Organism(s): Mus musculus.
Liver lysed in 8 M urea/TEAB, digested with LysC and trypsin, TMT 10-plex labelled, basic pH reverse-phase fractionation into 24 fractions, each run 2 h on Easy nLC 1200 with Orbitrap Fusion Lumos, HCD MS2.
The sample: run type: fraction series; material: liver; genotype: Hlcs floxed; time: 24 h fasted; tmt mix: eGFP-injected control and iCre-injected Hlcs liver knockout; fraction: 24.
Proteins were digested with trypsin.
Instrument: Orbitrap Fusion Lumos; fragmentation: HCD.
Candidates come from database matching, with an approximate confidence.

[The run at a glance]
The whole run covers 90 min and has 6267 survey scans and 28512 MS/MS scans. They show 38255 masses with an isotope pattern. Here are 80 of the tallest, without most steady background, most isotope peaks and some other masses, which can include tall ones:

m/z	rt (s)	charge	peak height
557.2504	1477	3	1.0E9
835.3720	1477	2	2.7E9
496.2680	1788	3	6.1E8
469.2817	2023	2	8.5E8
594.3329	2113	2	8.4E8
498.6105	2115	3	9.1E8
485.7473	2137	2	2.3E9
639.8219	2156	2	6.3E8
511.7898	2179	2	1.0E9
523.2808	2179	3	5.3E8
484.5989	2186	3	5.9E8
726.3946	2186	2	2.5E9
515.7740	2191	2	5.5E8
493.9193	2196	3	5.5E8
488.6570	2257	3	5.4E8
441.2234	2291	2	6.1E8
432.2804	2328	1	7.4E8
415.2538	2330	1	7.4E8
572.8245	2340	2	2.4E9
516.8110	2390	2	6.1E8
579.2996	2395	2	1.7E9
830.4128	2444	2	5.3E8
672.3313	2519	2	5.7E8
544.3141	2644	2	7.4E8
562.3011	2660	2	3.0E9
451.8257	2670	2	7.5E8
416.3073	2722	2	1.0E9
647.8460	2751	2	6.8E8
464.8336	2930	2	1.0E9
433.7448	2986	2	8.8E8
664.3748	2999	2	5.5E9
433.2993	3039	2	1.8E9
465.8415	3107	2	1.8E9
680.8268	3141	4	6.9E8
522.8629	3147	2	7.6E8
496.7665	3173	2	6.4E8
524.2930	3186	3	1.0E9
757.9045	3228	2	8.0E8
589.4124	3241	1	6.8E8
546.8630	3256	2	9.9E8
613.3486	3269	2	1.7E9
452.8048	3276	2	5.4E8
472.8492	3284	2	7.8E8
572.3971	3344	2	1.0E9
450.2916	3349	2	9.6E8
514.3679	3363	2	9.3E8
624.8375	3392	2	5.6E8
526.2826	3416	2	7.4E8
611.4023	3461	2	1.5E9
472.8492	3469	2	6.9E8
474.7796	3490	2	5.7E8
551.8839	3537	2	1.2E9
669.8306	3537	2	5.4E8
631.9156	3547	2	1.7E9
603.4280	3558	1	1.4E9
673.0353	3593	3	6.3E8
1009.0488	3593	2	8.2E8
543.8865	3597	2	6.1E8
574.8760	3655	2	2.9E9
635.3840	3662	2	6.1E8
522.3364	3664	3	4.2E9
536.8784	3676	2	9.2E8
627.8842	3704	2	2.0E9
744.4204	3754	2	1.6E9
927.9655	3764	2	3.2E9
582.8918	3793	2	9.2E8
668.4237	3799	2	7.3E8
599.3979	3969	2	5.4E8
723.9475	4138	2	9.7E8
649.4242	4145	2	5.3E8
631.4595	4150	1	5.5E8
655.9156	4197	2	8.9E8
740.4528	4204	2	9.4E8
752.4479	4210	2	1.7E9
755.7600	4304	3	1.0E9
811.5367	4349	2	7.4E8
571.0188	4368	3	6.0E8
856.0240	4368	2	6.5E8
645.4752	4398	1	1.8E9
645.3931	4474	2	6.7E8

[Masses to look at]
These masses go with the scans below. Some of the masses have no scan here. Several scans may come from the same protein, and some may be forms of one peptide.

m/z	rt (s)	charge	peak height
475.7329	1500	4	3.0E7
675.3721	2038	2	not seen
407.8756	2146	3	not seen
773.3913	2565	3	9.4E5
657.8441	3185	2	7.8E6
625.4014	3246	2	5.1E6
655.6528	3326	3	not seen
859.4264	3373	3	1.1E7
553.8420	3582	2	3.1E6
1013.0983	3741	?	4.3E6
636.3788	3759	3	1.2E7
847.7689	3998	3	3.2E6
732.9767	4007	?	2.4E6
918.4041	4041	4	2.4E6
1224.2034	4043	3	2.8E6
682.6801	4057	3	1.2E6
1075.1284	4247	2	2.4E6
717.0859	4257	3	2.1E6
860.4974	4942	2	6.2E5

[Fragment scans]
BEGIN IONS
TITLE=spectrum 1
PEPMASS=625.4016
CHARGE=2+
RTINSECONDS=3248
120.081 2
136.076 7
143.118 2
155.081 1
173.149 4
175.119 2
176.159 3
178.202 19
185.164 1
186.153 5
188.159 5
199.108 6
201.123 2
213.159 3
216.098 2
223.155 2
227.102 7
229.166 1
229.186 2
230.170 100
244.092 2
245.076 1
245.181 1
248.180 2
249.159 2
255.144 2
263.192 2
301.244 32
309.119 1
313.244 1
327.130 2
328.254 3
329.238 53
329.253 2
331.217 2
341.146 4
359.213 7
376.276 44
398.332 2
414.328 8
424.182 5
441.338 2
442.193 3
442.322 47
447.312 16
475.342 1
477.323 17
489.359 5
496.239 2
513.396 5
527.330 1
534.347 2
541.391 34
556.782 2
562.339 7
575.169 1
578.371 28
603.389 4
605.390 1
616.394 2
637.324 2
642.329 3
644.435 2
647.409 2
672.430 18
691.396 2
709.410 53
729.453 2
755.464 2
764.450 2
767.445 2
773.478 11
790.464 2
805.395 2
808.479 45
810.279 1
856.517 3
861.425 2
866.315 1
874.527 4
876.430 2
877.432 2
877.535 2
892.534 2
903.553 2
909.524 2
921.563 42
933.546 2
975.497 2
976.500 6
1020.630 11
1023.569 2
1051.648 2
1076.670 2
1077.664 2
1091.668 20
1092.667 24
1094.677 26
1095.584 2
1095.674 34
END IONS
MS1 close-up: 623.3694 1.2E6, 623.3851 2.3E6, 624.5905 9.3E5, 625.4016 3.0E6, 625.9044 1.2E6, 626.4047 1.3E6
What each peak is:
ion	m/z
y1	376.276
y2	477.323
y3	578.371
y4	709.410
y5	808.479
y6	921.563
b1	329.238
b2	442.322
b3	541.391
b4	672.430
b5	773.478
b6	874.527
y4-18	691.396
y5-18	790.464
y6-18	903.553
b5-18	755.464
b6-18	856.517
a1	301.244
a2	414.328
a3	513.396
a4	644.435
prec-18^2	616.394
int IV-28	185.164
int IV	213.159
cleaved tag	230.170
Candidates, best first:
1. (+229.16)-VIVMTTK(+229.16) (almost certain, 99%)
From: Tyrosine-protein phosphatase non-receptor type 11 (Ptpn11, P35235)

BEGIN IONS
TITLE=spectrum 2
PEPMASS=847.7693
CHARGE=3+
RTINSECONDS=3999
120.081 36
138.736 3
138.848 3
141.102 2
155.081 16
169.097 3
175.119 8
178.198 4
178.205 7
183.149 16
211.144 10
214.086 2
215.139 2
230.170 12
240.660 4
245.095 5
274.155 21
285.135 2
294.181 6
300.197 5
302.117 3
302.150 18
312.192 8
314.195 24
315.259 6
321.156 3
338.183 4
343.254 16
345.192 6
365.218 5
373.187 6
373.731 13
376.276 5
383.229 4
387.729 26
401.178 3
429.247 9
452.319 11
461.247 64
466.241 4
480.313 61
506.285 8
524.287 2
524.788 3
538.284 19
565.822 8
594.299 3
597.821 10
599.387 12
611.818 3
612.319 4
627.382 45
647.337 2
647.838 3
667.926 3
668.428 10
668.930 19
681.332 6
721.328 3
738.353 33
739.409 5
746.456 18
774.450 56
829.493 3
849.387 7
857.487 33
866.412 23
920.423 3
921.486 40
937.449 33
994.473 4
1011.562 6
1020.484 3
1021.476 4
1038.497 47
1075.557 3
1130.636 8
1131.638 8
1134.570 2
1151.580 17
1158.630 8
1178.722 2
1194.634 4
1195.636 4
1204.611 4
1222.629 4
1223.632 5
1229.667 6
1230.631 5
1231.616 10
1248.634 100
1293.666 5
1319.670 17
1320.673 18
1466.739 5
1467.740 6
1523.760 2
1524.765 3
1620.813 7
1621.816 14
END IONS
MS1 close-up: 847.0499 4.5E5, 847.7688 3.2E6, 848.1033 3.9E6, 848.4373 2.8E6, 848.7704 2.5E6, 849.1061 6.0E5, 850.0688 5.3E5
What each peak is:
ion	m/z
y1	175.119
y2	338.183
y3	466.241
y4	594.299
y5	681.332
y6	738.353
y7	866.412
y8	937.449
y9	1038.497
y10	1151.580
y11	1248.634
y12	1319.670
y13	1466.739
y14	1523.760
y15	1620.813
b1	343.254
b2	480.313
b2^2	240.660
b3	627.382
b3^2	314.195
b4	774.450
b4^2	387.729
b5	921.486
b5^2	461.247
b7	1075.557
b7^2	538.284
b8	1222.629
b8^2	611.818
b9	1293.666
b9^2	647.337
y2-17	321.156
y6-17	721.328
y7-17	849.387
y8-17	920.423
y9-18	1020.484
y9-17	1021.476
y11-18	1230.631
y11-17	1231.616
b5-64	857.487
b7-64	1011.562
b8-64	1158.630
b8-18	1204.611
b9-64	1229.667
a1	315.259
a2	452.319
a3	599.387
a4	746.456
a8	1194.634
int AP-28	141.102
int PG	155.081
int AP	169.097
int PL-28	183.149
int PL	211.144
int LT	215.139
int M(+15.99)P	245.095
int HF	285.135
int PLT-18	294.181
int M(+15.99)PG	302.117
int PGF	302.150
int PLT	312.192
int PGFA	373.187
int APLT	383.229
int QGSQ	401.178
int FAPL	429.247
immonium F	120.081
cleaved tag	230.170
b8^2 M+1	612.319
b9^2 M+1	647.838
a8 M+1	1195.636
b8 M+1	1223.632
y12 M+1	1320.673
y13 M+1	1467.740
y14 M+1	1524.765
y15 M+1	1621.816
Candidates, best first:
1. (+229.16)-LHFFM(+15.99)PGFAPLTAQGSQQYR (almost certain, 99%)
From: Tubulin beta-1 chain (Tubb1, A2AQ07)

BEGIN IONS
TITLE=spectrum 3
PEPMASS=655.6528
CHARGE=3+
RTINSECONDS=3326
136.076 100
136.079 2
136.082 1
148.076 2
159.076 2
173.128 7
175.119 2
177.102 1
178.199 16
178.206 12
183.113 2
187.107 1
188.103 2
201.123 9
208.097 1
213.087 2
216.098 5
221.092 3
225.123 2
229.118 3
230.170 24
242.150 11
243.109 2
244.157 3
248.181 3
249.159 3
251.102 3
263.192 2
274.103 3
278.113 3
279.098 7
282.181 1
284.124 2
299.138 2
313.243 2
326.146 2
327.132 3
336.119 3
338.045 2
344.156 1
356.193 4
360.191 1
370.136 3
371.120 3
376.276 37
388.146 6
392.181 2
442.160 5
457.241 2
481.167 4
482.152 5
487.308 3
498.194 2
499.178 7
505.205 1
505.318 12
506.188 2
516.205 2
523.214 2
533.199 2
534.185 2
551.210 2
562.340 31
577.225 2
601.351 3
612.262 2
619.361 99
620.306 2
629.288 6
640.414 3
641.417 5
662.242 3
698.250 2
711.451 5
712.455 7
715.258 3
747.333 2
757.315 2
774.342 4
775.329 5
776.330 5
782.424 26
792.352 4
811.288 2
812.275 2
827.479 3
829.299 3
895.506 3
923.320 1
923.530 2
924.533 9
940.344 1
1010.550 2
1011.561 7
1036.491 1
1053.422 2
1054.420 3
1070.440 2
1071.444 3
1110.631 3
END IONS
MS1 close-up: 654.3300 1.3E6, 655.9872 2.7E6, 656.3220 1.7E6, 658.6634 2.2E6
What each peak is:
ion	m/z
y1	376.276
y2	505.318
y3	562.340
y4	619.361
y5	782.424
y6	895.506
b2	242.150
b3	356.193
b4	457.241
b6	629.288
b7	792.352
b9	1070.440
y2-18	487.308
y2-18^2	244.157
y4-18	601.351
b2-17	225.123
b6-17	612.262
b7-18	774.342
b7-17	775.329
b9-17	1053.422
int TG	159.076
int NT-28	188.103
int DL-28	201.123
int NT	216.098
int YG	221.092
int DL	229.118
int QN	243.109
int DY-28	251.102
int TGD	274.103
int YGG	278.113
int DY	279.098
int YY-28	299.138
int QNT-18	326.146
int YY	327.132
int GDY	336.119
int QNT	344.156
int NTGD	388.146
int YDL	392.181
int DYY	442.160
int GDYY	499.178
immonium Y	136.076
cleaved tag	230.170
b7-17 M+1	776.330
b9-17 M+1	1054.420
Candidates, best first:
1. IQNTGDYYDLYGGEK(+229.16) (almost certain, 99%)
From: Tyrosine-protein phosphatase non-receptor type 11 (Ptpn11, P35235)

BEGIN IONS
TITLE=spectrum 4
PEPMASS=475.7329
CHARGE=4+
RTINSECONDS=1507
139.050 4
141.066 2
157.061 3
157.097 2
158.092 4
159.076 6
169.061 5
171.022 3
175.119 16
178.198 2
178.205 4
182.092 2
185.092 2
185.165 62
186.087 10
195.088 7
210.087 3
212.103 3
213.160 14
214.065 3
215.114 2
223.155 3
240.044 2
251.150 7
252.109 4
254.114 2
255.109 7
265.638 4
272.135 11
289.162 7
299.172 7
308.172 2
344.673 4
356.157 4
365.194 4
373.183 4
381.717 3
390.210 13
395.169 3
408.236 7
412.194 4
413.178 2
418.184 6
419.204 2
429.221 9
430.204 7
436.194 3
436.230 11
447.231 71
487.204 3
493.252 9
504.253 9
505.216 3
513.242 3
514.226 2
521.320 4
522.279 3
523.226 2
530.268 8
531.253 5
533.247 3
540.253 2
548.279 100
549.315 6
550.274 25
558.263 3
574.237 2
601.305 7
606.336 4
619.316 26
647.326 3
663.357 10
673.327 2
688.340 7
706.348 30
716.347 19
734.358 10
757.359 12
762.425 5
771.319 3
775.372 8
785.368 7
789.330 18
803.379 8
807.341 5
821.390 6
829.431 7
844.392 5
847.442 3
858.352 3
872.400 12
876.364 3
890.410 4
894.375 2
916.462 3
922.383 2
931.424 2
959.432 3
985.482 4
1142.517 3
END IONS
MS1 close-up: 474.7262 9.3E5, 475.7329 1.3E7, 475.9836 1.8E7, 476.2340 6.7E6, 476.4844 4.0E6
What each peak is: none
Candidates, best first: unassigned

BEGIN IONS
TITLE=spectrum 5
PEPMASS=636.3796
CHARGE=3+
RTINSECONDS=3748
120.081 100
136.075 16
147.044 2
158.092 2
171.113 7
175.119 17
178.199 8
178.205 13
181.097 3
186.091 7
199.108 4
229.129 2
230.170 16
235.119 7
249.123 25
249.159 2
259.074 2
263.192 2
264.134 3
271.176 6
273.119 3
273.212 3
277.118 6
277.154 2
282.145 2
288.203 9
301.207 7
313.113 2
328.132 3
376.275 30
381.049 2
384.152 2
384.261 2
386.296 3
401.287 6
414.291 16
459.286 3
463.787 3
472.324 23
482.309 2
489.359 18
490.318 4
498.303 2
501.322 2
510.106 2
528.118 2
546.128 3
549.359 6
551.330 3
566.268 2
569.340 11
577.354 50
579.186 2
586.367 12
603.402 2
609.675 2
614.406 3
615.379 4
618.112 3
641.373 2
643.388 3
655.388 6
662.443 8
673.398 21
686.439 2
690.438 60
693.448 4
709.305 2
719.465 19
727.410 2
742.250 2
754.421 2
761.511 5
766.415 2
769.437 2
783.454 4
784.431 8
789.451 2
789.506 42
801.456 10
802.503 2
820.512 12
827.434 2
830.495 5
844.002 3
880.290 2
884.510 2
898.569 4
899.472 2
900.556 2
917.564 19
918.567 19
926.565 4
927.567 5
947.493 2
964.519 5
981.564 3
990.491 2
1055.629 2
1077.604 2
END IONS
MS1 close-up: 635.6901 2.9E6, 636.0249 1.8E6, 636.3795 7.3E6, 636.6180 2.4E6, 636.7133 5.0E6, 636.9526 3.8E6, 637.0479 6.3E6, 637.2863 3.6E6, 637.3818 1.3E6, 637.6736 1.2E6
What each peak is:
ion	m/z
y1	376.275
y2	489.359
y5	884.510
y6	981.564
b1	301.207
b2	414.291
b3	577.354
b4	690.438
b5	789.506
b6	926.565
b6^2	463.787
y4-64	719.465
y5-64	820.512
y6-64	917.564
a1	273.212
a2	386.296
a3	549.359
a4	662.443
a5	761.511
a6	898.569
int PT-28	171.113
int PT-18	181.097
int PT	199.108
int HP	235.119
int LY-28	249.159
int LY	277.154
immonium F	120.081
immonium Y	136.075
cleaved tag	230.170
y6-64 M+1	918.567
b6 M+1	927.567
Candidates, best first:
1. (+229.16)-ALYIVHPTM(+15.99)FIK(+229.16) (almost certain, 99%)
From: Rho GTPase-activating protein 1 (Arhgap1, Q5FWK3)

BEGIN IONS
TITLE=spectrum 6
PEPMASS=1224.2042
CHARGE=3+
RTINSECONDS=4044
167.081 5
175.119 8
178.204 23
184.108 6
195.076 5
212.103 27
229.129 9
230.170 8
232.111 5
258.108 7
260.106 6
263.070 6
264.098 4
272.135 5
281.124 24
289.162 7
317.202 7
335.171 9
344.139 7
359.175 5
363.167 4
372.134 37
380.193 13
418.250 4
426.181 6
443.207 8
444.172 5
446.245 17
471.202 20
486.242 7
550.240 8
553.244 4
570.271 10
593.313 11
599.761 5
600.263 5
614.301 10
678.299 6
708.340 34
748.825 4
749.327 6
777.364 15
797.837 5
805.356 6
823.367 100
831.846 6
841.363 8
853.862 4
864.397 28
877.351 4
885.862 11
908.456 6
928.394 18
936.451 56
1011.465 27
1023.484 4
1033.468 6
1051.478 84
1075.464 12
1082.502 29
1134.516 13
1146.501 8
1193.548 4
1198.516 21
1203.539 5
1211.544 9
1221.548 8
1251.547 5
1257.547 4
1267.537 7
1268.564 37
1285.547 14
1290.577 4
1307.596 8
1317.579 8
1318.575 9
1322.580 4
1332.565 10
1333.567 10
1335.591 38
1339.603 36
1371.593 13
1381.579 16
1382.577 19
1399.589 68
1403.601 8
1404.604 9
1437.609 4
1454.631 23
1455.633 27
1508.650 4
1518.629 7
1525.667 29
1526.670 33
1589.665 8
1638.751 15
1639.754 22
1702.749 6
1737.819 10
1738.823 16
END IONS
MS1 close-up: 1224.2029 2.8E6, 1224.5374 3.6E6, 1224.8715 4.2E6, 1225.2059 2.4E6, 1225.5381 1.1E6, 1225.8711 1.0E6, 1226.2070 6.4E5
What each peak is:
ion	m/z
y1	175.119
y2	289.162
y4	550.240
y5	678.299
y6	841.363
y7	928.394
y8	1075.464
y9	1146.501
y11	1332.565
y12	1403.601
y13	1518.629
y14	1589.665
y15	1702.749
b1	317.202
b2	446.245
b3	593.313
b4	708.340
b5	823.367
b6	936.451
b7	1051.478
b8	1198.516
b9	1285.547
b10	1399.589
y2-17	272.135
y4-64	486.242
y5-64	614.301
y6-64	777.364
y7-64	864.397
y8-64	1011.465
y9-64	1082.502
y10-64	1211.544
y11-64	1268.564
y12-64	1339.603
y13-64	1454.631
y14-64	1525.667
y15-64	1638.751
y16-64	1737.819
b5-18	805.356
b7-18	1033.468
b8-64	1134.516
b9-64	1221.548
b9-18	1267.537
b10-64	1335.591
b10-18	1381.579
a2	418.250
a6	908.456
a7	1023.484
a9	1257.547
a10	1371.593
int NP-28	184.108
int NP	212.103
int C(+57.02)V-28	232.111
int ADA	258.108
int C(+57.02)V	260.106
int DM(+15.99)	263.070
int C(+57.02)VV	359.175
int PNC(+57.02)	372.134
int PNC(+57.02)V	471.202
int PNC(+57.02)VV	570.271
cleaved tag	230.170
y11 M+1	1333.567
b10-18 M+1	1382.577
y12 M+1	1404.604
y13-64 M+1	1455.633
y14-64 M+1	1526.670
y15-64 M+1	1639.754
y16-64 M+1	1738.823
Candidates, best first:
1. (+229.16)-SEFDDIDM(+15.99)SNPNC(+57.02)VVIADAGEAFSYQNM(+15.99)NR (almost certain, 99%)
From: Phospholysine phosphohistidine inorganic pyrophosphate phosphatase (Lhpp, Q9D7I5)

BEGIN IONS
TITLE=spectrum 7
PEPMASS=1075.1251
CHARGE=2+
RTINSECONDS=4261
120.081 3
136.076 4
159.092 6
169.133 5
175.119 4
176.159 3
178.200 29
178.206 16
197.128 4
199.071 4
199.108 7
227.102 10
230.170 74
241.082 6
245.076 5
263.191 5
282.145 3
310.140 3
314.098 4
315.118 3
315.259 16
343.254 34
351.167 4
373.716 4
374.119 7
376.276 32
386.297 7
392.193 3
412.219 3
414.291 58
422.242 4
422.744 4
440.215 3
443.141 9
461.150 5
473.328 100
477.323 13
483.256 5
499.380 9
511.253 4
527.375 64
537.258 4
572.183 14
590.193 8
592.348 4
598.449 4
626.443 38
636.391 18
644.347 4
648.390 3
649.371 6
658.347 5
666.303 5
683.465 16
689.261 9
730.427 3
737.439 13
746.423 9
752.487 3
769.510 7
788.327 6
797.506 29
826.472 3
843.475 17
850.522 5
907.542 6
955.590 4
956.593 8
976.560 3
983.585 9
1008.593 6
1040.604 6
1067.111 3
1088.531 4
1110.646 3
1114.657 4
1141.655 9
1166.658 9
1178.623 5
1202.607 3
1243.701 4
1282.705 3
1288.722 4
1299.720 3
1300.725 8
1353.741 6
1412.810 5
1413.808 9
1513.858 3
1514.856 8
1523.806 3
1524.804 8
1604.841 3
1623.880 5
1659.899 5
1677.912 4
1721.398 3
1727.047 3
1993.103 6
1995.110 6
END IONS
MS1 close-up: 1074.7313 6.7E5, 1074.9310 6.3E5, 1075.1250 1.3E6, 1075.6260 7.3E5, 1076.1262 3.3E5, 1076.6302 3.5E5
What each peak is:
ion	m/z
y1	376.276
y2	473.328
y3	636.391
y4	737.439
y5	850.522
y6	907.542
y7	1008.593
y9	1166.658
y12	1523.806
b1	343.254
b2	414.291
b3	527.375
b4	626.443
b5	683.465
b6	797.506
b7	983.585
b8	1040.604
b9	1141.655
b11	1299.720
b12	1412.810
b13	1513.858
b11-17	1282.705
b14-17	1659.899
a1	315.259
a2	386.297
a3	499.380
a4	598.449
a6	769.510
a7	955.590
immonium Y	136.076
immonium W	159.092
cleaved tag	230.170
b12 M+1	1413.808
Candidates, best first:
1. (+229.16)-LALVGNWGTTGLTYPK(+229.16) (almost certain, 99%)
From: Dysferlin (Dysf, Q9ESD7)

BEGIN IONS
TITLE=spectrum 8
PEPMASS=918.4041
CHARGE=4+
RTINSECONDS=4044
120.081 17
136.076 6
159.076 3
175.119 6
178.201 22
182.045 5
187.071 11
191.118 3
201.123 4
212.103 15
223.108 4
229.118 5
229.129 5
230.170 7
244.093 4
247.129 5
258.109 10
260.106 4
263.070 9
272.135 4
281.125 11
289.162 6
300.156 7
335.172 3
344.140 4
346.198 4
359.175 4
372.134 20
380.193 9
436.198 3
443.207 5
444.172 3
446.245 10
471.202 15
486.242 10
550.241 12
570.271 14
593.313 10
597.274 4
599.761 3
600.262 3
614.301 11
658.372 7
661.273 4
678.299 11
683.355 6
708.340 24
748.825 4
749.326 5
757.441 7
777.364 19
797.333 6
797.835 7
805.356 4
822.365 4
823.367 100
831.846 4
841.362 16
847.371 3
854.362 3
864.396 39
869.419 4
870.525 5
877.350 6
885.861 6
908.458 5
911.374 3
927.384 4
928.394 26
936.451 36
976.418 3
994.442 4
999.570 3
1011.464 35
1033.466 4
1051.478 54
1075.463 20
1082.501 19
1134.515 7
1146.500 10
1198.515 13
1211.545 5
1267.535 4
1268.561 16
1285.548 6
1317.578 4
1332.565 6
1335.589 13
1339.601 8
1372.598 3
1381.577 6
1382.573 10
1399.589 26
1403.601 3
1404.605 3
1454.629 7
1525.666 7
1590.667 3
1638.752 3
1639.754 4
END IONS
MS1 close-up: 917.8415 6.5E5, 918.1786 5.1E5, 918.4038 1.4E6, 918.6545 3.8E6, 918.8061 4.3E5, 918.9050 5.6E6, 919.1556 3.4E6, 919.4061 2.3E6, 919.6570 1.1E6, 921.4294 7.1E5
The same neutral mass as scan 6, in a different charge state and at about the same time. The peaks in common include that scan's y4, y5, y6, y7, y8, y9, y11 and y12.
What each peak is:
ion	m/z
y1	175.119
y2	289.162
y3	436.198
y4	550.241
y5	678.299
y6	841.362
y7	928.394
y8	1075.463
y9	1146.500
y11	1332.565
y12	1403.601
b2	446.245
b3	593.313
b4	708.340
b5	823.367
b6	936.451
b7	1051.478
b8	1198.515
b9	1285.548
b10	1399.589
y2-17	272.135
y4-64	486.242
y5-64	614.301
y5-17	661.273
y6-64	777.364
y7-64	864.396
y7-17	911.374
y8-64	1011.464
y9-64	1082.501
y10-64	1211.545
y11-64	1268.561
y12-64	1339.601
y13-64	1454.629
y14-64	1525.666
y15-64	1638.752
b5-18	805.356
b7-18	1033.466
b8-64	1134.515
b9-18	1267.535
b10-64	1335.589
b10-18	1381.577
b10-17	1382.573
a6	908.458
int AD-28	159.076
int AD	187.071
int DI-28	201.123
int NP	212.103
int DI	229.118
int DAG	244.093
int ADA	258.109
int C(+57.02)V	260.106
int DM(+15.99)	263.070
int IAD	300.156
int C(+57.02)VV	359.175
int PNC(+57.02)	372.134
int PNC(+57.02)V	471.202
int PNC(+57.02)VV	570.271
int PNC(+57.02)VVI	683.355
immonium F	120.081
immonium Y	136.076
cleaved tag	230.170
y12 M+1	1404.605
y15-64 M+1	1639.754
Candidates, best first:
1. (+229.16)-SEFDDIDM(+15.99)SNPNC(+57.02)VVIADAGEAFSYQNM(+15.99)NR (almost certain, 99%)
From: Phospholysine phosphohistidine inorganic pyrophosphate phosphatase (Lhpp, Q9D7I5)

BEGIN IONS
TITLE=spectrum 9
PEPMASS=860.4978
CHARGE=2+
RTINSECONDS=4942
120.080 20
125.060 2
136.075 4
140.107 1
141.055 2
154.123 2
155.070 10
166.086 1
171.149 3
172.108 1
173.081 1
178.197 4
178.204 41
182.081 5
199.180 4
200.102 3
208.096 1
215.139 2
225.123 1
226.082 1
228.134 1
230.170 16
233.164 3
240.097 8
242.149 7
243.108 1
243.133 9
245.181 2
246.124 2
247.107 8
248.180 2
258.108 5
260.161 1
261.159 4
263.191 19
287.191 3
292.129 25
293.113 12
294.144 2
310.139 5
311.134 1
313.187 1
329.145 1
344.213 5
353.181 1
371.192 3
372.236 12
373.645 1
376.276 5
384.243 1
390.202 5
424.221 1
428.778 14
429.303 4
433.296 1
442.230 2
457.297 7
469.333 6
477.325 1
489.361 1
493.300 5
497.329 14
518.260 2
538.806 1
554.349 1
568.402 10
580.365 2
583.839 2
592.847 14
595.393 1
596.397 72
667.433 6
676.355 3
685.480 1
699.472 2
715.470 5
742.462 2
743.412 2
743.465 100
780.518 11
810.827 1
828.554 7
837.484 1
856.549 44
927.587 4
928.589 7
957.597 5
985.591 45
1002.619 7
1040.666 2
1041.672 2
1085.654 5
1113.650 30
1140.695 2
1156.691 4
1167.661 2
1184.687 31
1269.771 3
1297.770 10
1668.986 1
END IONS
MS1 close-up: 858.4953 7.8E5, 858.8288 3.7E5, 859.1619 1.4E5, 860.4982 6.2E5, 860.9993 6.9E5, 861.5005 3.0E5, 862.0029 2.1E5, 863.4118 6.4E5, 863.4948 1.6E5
What each peak is:
ion	m/z
y1	182.081
y2	310.139
b1	287.191
b2	384.243
b3	497.329
b4	596.397
b5	743.465
b6	856.549
b7	985.591
b8	1113.650
b9	1184.687
b10	1297.770
y2-18	292.129
y2-17	293.113
b9-17	1167.661
a3	469.333
a4	568.402
a5	715.470
a6	828.554
a7	957.597
a8	1085.654
a9	1156.691
a10	1269.771
int QA-28	172.108
int QA	200.102
int LE-28	215.139
int LE-18	225.123
int FL-28	233.164
int EQ-18	240.097
int IQ	242.149
int LE	243.133
int EQ	258.108
int FL	261.159
int EQA-18	311.134
int QAL	313.187
int EQA	329.145
int LEQ-18	353.181
int LEQ	371.192
int FLE	390.202
int LEQA	442.230
int FLEQ	518.260
immonium F	120.080
immonium Y	136.075
cleaved tag	230.170
Candidates, best first:
1. (+229.16)-GPLVFLEQALIQY (almost certain, 99%)
From: Serine--tRNA ligase, cytoplasmic (Sars1, P26638)

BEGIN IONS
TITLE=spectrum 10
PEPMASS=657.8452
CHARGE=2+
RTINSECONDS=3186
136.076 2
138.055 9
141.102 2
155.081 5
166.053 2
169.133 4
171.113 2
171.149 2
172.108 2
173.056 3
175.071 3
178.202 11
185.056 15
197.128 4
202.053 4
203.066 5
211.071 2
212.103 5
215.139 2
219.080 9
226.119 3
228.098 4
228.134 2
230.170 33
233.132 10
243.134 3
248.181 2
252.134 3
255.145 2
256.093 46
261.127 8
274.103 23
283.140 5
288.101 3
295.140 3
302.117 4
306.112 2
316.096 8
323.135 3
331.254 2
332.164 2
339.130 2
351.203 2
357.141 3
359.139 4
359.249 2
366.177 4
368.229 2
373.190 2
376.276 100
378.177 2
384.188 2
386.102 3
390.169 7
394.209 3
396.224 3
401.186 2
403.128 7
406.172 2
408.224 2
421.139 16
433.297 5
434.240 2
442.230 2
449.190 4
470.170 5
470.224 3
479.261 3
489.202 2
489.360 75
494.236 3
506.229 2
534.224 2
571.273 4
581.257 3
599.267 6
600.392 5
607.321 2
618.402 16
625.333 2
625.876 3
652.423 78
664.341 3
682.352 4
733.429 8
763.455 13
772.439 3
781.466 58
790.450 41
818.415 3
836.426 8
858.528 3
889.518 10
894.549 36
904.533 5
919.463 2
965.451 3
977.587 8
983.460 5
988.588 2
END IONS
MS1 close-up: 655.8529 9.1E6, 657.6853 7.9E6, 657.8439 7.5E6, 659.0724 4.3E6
What each peak is:
ion	m/z
y1	376.276
y2	489.360
y3	652.423
y4	781.466
y5	894.549
b2	203.066
b3	274.103
b4	421.139
b5	534.224
y1-17	359.249
y4-18	763.455
y6-64	977.587
b2-18	185.056
b3-18	256.093
b4-64	357.141
b4-18	403.128
b5-64	470.224
b6-64	599.267
a2	175.071
a5	506.229
int LE-28	215.139
int AM(+15.99)	219.080
int M(+15.99)L-28	233.132
int LE	243.134
int M(+15.99)L	261.127
int SAM(+15.99)-18	288.101
int SAM(+15.99)	306.112
int AM(+15.99)L	332.164
int M(+15.99)LE	390.169
immonium Y	136.076
cleaved tag	230.170
Candidates, best first:
1. DSAM(+15.99)LEYLK(+229.16) (almost certain, 99%)
From: Ezrin (Ezr, P26040)

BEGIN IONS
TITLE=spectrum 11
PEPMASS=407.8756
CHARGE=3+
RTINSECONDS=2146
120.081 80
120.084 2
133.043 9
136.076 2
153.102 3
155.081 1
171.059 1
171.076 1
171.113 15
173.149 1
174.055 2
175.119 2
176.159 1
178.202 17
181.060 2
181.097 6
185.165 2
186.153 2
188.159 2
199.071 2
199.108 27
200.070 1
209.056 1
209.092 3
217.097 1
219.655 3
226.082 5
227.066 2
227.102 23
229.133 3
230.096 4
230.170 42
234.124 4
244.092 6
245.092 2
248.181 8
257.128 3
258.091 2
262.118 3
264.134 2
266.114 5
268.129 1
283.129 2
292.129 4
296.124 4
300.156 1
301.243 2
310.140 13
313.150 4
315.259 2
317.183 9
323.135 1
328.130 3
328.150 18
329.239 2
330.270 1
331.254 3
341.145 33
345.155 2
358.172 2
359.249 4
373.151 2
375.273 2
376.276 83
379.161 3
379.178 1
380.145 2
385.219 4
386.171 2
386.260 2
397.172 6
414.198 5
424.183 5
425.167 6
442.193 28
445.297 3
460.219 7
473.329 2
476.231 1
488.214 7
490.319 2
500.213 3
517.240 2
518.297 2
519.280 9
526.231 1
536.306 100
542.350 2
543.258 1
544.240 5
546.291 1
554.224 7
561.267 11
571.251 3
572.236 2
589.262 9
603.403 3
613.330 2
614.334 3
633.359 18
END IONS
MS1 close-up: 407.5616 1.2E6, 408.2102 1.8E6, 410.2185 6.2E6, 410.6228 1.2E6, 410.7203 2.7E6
What each peak is:
ion	m/z
y1	376.276
y2	536.306
y3	633.359
y3^2	317.183
b2	199.108
b3	328.150
b4	442.193
b5	589.262
y1-17	359.249
y2-18	518.297
y2-17	519.280
b2-18	181.097
b3-18	310.140
b4-18	424.183
b4-17	425.167
b5-18	571.251
b5-17	572.236
a2	171.113
a3	300.156
a4	414.198
a5	561.267
int PE-18	209.092
int EN-18	226.082
int PE	227.102
int PC(+57.02)-28	230.096
int NF-28	234.124
int EN	244.092
int PC(+57.02)	258.091
int NF	262.118
int PEN-18	323.135
int PEN	341.145
int PENF	488.214
immonium F	120.081
immonium C(cam)	133.043
cleaved tag	230.170
Candidates, best first:
1. TPENFPC(+57.02)K(+229.16) (almost certain, 99%)
From: Plasminogen (Plg, P20918)

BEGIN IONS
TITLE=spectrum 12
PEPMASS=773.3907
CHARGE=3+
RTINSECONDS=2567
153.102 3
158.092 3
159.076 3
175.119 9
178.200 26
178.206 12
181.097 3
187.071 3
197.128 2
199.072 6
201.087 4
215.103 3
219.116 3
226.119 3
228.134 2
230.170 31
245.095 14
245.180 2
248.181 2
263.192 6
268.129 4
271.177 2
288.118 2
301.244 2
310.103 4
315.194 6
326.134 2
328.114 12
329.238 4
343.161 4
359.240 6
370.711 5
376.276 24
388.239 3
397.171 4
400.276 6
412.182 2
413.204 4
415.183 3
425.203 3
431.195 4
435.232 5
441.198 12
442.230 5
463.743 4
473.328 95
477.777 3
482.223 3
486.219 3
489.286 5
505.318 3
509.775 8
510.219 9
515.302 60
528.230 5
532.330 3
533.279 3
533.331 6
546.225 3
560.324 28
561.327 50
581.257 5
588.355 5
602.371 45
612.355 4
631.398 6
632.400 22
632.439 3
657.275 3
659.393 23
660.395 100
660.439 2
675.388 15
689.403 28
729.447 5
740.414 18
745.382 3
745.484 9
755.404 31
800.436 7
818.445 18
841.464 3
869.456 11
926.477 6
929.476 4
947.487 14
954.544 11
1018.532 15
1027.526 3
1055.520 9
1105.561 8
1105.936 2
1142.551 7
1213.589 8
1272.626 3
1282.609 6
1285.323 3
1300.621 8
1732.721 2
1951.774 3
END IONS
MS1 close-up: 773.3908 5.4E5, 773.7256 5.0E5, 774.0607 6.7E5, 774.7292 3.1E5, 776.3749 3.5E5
What each peak is:
ion	m/z
y1	376.276
y2	473.328
y3	588.355
y4	675.388
y7^2	509.775
b1	329.238
b2	400.276
b3	515.302
b4	612.355
b5	740.414
b6	869.456
b7	926.477
b8	1055.520
b9	1142.551
b10	1213.589
b11	1300.621
y7-64	954.544
y7-64^2	477.777
b11-18	1282.609
a1	301.244
a6	841.464
a8	1027.526
a11	1272.626
int ESA	288.118
int SASP	343.161
int ADPQ	412.182
int SPM(+15.99)V	431.195
int PM(+15.99)VSD	546.225
cleaved tag	230.170
Candidates, best first:
1. (+229.16)-VADPQEGESASPM(+15.99)VSDPK(+229.16) (almost certain, 99%)
From: Tetratricopeptide repeat protein 1 (Ttc1, Q91Z38)

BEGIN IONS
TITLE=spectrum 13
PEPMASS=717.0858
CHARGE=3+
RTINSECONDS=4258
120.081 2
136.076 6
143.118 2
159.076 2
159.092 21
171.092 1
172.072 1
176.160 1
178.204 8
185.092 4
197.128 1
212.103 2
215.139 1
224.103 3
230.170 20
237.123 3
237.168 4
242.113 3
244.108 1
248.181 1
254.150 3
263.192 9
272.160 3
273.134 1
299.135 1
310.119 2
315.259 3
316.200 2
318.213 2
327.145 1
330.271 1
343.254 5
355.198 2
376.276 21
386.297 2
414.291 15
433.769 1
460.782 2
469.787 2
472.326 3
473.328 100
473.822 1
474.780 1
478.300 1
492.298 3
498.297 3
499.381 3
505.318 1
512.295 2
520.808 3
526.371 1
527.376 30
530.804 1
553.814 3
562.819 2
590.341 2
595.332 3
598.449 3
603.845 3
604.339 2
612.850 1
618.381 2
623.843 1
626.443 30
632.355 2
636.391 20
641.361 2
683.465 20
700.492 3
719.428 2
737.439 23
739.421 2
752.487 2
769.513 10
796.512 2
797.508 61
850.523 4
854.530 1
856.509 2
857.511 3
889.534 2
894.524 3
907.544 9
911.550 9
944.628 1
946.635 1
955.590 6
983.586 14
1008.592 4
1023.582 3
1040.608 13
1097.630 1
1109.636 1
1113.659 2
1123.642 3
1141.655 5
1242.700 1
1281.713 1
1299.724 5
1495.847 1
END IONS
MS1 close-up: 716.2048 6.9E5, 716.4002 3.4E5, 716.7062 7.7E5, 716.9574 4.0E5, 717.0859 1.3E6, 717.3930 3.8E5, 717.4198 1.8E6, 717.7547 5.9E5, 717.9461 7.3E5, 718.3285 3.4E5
Same neutral mass as scan 7, in a different charge state and at about the same time. Recurring here: scan 7's b11, y1, y2, y3, y4, y5, y6 and y7.
What each peak is:
ion	m/z
y1	376.276
y2	473.328
y2^2	237.168
y3	636.391
y4	737.439
y5	850.523
y6	907.544
y7	1008.592
y8	1109.636
b1	343.254
b2	414.291
b3	527.376
b4	626.443
b5	683.465
b6	797.508
b7	983.586
b8	1040.608
b9	1141.655
b10	1242.700
b11	1299.724
y3-18	618.381
y4-18	719.428
y6-18	889.534
b8-17	1023.582
b9-18	1123.642
b11-18	1281.713
b13-18	1495.847
a1	315.259
a2	386.297
a3	499.381
a4	598.449
a6	769.513
a7	955.590
a9	1113.659
int GT	159.076
int GN	172.072
int LT-18	197.128
int LT	215.139
int WG	244.108
int TGL-18	254.150
int TGL	272.160
immonium Y	136.076
immonium W	159.092
cleaved tag	230.170
Candidates, best first:
1. (+229.16)-LALVGNWGTTGLTYPK(+229.16) (almost certain, 99%)
From: Dysferlin (Dysf, Q9ESD7)

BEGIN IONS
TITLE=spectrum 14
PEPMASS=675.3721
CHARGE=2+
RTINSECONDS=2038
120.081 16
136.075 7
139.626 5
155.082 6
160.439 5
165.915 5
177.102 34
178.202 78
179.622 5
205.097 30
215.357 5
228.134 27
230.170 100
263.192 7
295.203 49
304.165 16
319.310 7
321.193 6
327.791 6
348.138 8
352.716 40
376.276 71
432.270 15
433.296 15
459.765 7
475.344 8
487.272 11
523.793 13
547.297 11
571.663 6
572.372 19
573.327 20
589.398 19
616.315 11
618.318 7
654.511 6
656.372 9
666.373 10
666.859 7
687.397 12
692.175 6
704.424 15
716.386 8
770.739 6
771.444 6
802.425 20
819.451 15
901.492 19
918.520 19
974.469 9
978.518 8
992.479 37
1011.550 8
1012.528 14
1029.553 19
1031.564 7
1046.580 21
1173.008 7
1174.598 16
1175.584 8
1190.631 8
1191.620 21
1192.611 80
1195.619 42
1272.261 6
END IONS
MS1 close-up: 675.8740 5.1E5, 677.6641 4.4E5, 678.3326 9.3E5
What each peak is:
ion	m/z
y1	376.276
y3	589.398
y4	704.424
y5	819.451
y6	918.520
y6^2	459.765
y7	1046.580
y7^2	523.793
y8^2	573.327
b2	205.097
b3	304.165
b9	974.469
y3-17	572.372
y4-17	687.397
y5-17	802.425
y6-17	901.492
y7-17	1029.553
a2	177.102
prec-18^2	666.373
prec-17^2	666.859
immonium F	120.081
cleaved tag	230.170
Candidates, best first:
1. GFVQVDDGRK(+229.16) (almost certain, 99%)
From: Arginine--tRNA ligase, cytoplasmic (Rars1, Q9D0I9)

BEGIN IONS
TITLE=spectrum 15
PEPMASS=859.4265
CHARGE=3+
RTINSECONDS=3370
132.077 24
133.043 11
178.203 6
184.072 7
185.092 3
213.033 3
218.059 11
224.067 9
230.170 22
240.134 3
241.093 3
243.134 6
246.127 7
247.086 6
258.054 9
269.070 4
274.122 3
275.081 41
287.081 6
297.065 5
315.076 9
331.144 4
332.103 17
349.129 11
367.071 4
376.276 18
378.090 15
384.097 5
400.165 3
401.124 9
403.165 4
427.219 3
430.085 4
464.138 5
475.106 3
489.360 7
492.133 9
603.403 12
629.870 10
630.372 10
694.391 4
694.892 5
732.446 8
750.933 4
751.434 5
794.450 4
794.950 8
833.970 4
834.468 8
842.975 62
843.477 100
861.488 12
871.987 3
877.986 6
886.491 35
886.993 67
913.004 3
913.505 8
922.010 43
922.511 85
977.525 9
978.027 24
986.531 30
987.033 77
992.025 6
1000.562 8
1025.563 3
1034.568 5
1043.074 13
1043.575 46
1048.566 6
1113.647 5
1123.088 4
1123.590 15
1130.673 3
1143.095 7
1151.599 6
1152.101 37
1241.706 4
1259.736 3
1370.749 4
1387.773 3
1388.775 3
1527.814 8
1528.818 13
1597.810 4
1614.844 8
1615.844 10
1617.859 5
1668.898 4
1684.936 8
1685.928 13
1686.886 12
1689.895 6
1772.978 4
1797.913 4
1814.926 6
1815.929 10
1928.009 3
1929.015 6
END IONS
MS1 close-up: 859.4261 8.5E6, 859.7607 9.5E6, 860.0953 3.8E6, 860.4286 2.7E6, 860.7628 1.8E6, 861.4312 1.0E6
What each peak is:
ion	m/z
y1	376.276
y2	489.360
y3	603.403
y4	732.446
y5	861.488
y7	1130.673
y8^2	629.870
y9	1387.773
y9^2	694.391
y10^2	750.933
y11^2	794.450
y12	1684.936
y12^2	842.975
y13^2	886.491
y14^2	922.010
y15^2	986.531
y16^2	1043.074
y17^2	1123.088
y18^2	1151.599
b2	275.081
b3	332.103
b4	492.133
y5-18	843.477
y6-17	1000.562
y7-17	1113.647
y8-17	1241.706
y9-17	1370.749
y12-18^2	833.970
y12-17^2	834.468
y13-17^2	877.986
y14-18^2	913.004
y14-17^2	913.505
y15-18^2	977.525
y15-17^2	978.027
y16-17^2	1034.568
y18-17^2	1143.095
b2-17	258.054
b3-17	315.076
b4-17	475.106
a2	247.086
a4	464.138
int SP	185.092
int C(+57.02)G	218.059
int LE	243.134
int C(+57.02)L-28	246.127
int C(+57.02)L	274.122
int GC(+57.02)L	331.144
int C(+57.02)GC(+57.02)	378.090
int C(+57.02)LE	403.165
int PSLE	427.219
immonium C(cam)	133.043
cleaved tag	230.170
y8^2 M+1	630.372
y9^2 M+1	694.892
y10^2 M+1	751.434
y11^2 M+1	794.950
y13^2 M+1	886.993
y14^2 M+1	922.511
y9 M+1	1388.775
y12 M+1	1685.928
Candidates, best first:
1. NC(+57.02)GC(+57.02)LEASPSLEQLREENLK(+229.16) (almost certain, 99%)
From: Arginine--tRNA ligase, cytoplasmic (Rars1, Q9D0I9)

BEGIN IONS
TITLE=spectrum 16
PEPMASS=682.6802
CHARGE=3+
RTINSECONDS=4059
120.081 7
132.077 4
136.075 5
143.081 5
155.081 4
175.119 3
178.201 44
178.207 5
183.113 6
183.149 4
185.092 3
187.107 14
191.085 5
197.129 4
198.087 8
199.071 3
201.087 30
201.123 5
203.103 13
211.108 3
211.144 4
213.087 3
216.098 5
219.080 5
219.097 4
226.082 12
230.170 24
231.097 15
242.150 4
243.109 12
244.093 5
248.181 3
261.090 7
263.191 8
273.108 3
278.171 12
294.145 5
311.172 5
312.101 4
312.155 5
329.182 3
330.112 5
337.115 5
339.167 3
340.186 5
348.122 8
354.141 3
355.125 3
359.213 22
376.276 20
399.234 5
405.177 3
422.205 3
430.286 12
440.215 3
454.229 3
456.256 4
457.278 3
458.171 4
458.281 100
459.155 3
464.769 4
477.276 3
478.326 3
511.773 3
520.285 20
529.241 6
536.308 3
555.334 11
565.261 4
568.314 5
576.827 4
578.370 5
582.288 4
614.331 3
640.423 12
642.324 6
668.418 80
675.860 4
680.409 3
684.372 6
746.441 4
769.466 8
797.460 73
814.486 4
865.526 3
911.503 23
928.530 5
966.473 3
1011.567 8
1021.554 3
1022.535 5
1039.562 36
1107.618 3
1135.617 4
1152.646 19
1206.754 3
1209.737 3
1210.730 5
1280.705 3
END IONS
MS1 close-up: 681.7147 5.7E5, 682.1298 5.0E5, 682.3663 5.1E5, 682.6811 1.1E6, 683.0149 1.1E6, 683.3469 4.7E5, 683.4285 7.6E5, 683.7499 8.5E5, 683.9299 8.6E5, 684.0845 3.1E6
What each peak is:
ion	m/z
y2	219.097
b1	359.213
b2	458.281
b3	555.334
b4	668.418
b5	797.460
b6	911.503
b7	1039.562
b8	1152.646
b9	1280.705
y2-18	201.087
b7-18	1021.554
b7-17	1022.535
b8-17	1135.617
a2	430.286
a4	640.423
a5	769.466
a7	1011.567
int VT-18	183.113
int PL-28	183.149
int SM-28	191.085
int VP	197.129
int QS-18	198.087
int VT	201.123
int TE-28	203.103
int PL	211.144
int TE-18	213.087
int QS	216.098
int SM	219.080
int EN-18	226.082
int TE	231.097
int QL	242.150
int NQ	243.109
int EN	244.093
int ME	261.090
int LQS-18	311.172
int LQS	329.182
int SME-18	330.112
int PLE	340.186
int SME	348.122
int PLEN	454.229
int PLENQ	582.288
cleaved tag	230.170
Candidates, best first:
1. (+229.16)-EVPLENQLQSMEVTEA (almost certain, 99%)
From: Serine--tRNA ligase, cytoplasmic (Sars1, P26638)

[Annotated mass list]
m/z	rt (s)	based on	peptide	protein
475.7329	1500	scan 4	no label	-
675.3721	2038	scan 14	GFVQVDDGRK(+229.16)	Rars1
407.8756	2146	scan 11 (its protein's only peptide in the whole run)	TPENFPC(+57.02)K(+229.16)	Plg (rests on one peptide)
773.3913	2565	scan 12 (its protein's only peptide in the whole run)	(+229.16)-VADPQEGESASPM(+15.99)VSDPK(+229.16)	Ttc1 (rests on one peptide)
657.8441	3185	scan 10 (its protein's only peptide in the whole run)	DSAM(+15.99)LEYLK(+229.16)	Ezr (rests on one peptide)
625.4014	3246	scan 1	(+229.16)-VIVMTTK(+229.16)	Ptpn11
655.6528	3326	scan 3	IQNTGDYYDLYGGEK(+229.16)	Ptpn11
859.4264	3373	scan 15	NC(+57.02)GC(+57.02)LEASPSLEQLREENLK(+229.16)	Rars1
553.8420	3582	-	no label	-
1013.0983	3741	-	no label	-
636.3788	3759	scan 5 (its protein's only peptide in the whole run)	(+229.16)-ALYIVHPTM(+15.99)FIK(+229.16)	Arhgap1 (rests on one peptide)
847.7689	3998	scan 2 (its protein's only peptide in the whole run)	(+229.16)-LHFFM(+15.99)PGFAPLTAQGSQQYR	Tubb1 (rests on one peptide)
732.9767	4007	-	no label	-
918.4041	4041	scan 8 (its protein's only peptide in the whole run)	(+229.16)-SEFDDIDM(+15.99)SNPNC(+57.02)VVIADAGEAFSYQNM(+15.99)NR	Lhpp (rests on one peptide)
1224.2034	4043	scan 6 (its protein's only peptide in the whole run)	(+229.16)-SEFDDIDM(+15.99)SNPNC(+57.02)VVIADAGEAFSYQNM(+15.99)NR	Lhpp (rests on one peptide)
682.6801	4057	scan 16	(+229.16)-EVPLENQLQSMEVTEA	Sars1
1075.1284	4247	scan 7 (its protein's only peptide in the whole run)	(+229.16)-LALVGNWGTTGLTYPK(+229.16)	Dysf (rests on one peptide)
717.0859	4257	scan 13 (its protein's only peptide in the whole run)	(+229.16)-LALVGNWGTTGLTYPK(+229.16)	Dysf (rests on one peptide)
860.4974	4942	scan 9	(+229.16)-GPLVFLEQALIQY	Sars1

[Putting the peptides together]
- Scans 1 and 3: 2 peptides of Tyrosine-protein phosphatase non-receptor type 11 (Ptpn11, P35235). These scans cover residues 56-70 and 352-358 of its 593 residues.
- Scans 9 and 16: 2 peptides of Serine--tRNA ligase, cytoplasmic (Sars1, P26638). These scans cover residues 198-210 and 497-512 of its 512 residues.
- Scans 14 and 15: 2 peptides of Arginine--tRNA ligase, cytoplasmic (Rars1, Q9D0I9). These scans cover residues 31-50 and 353-362 of its 660 residues.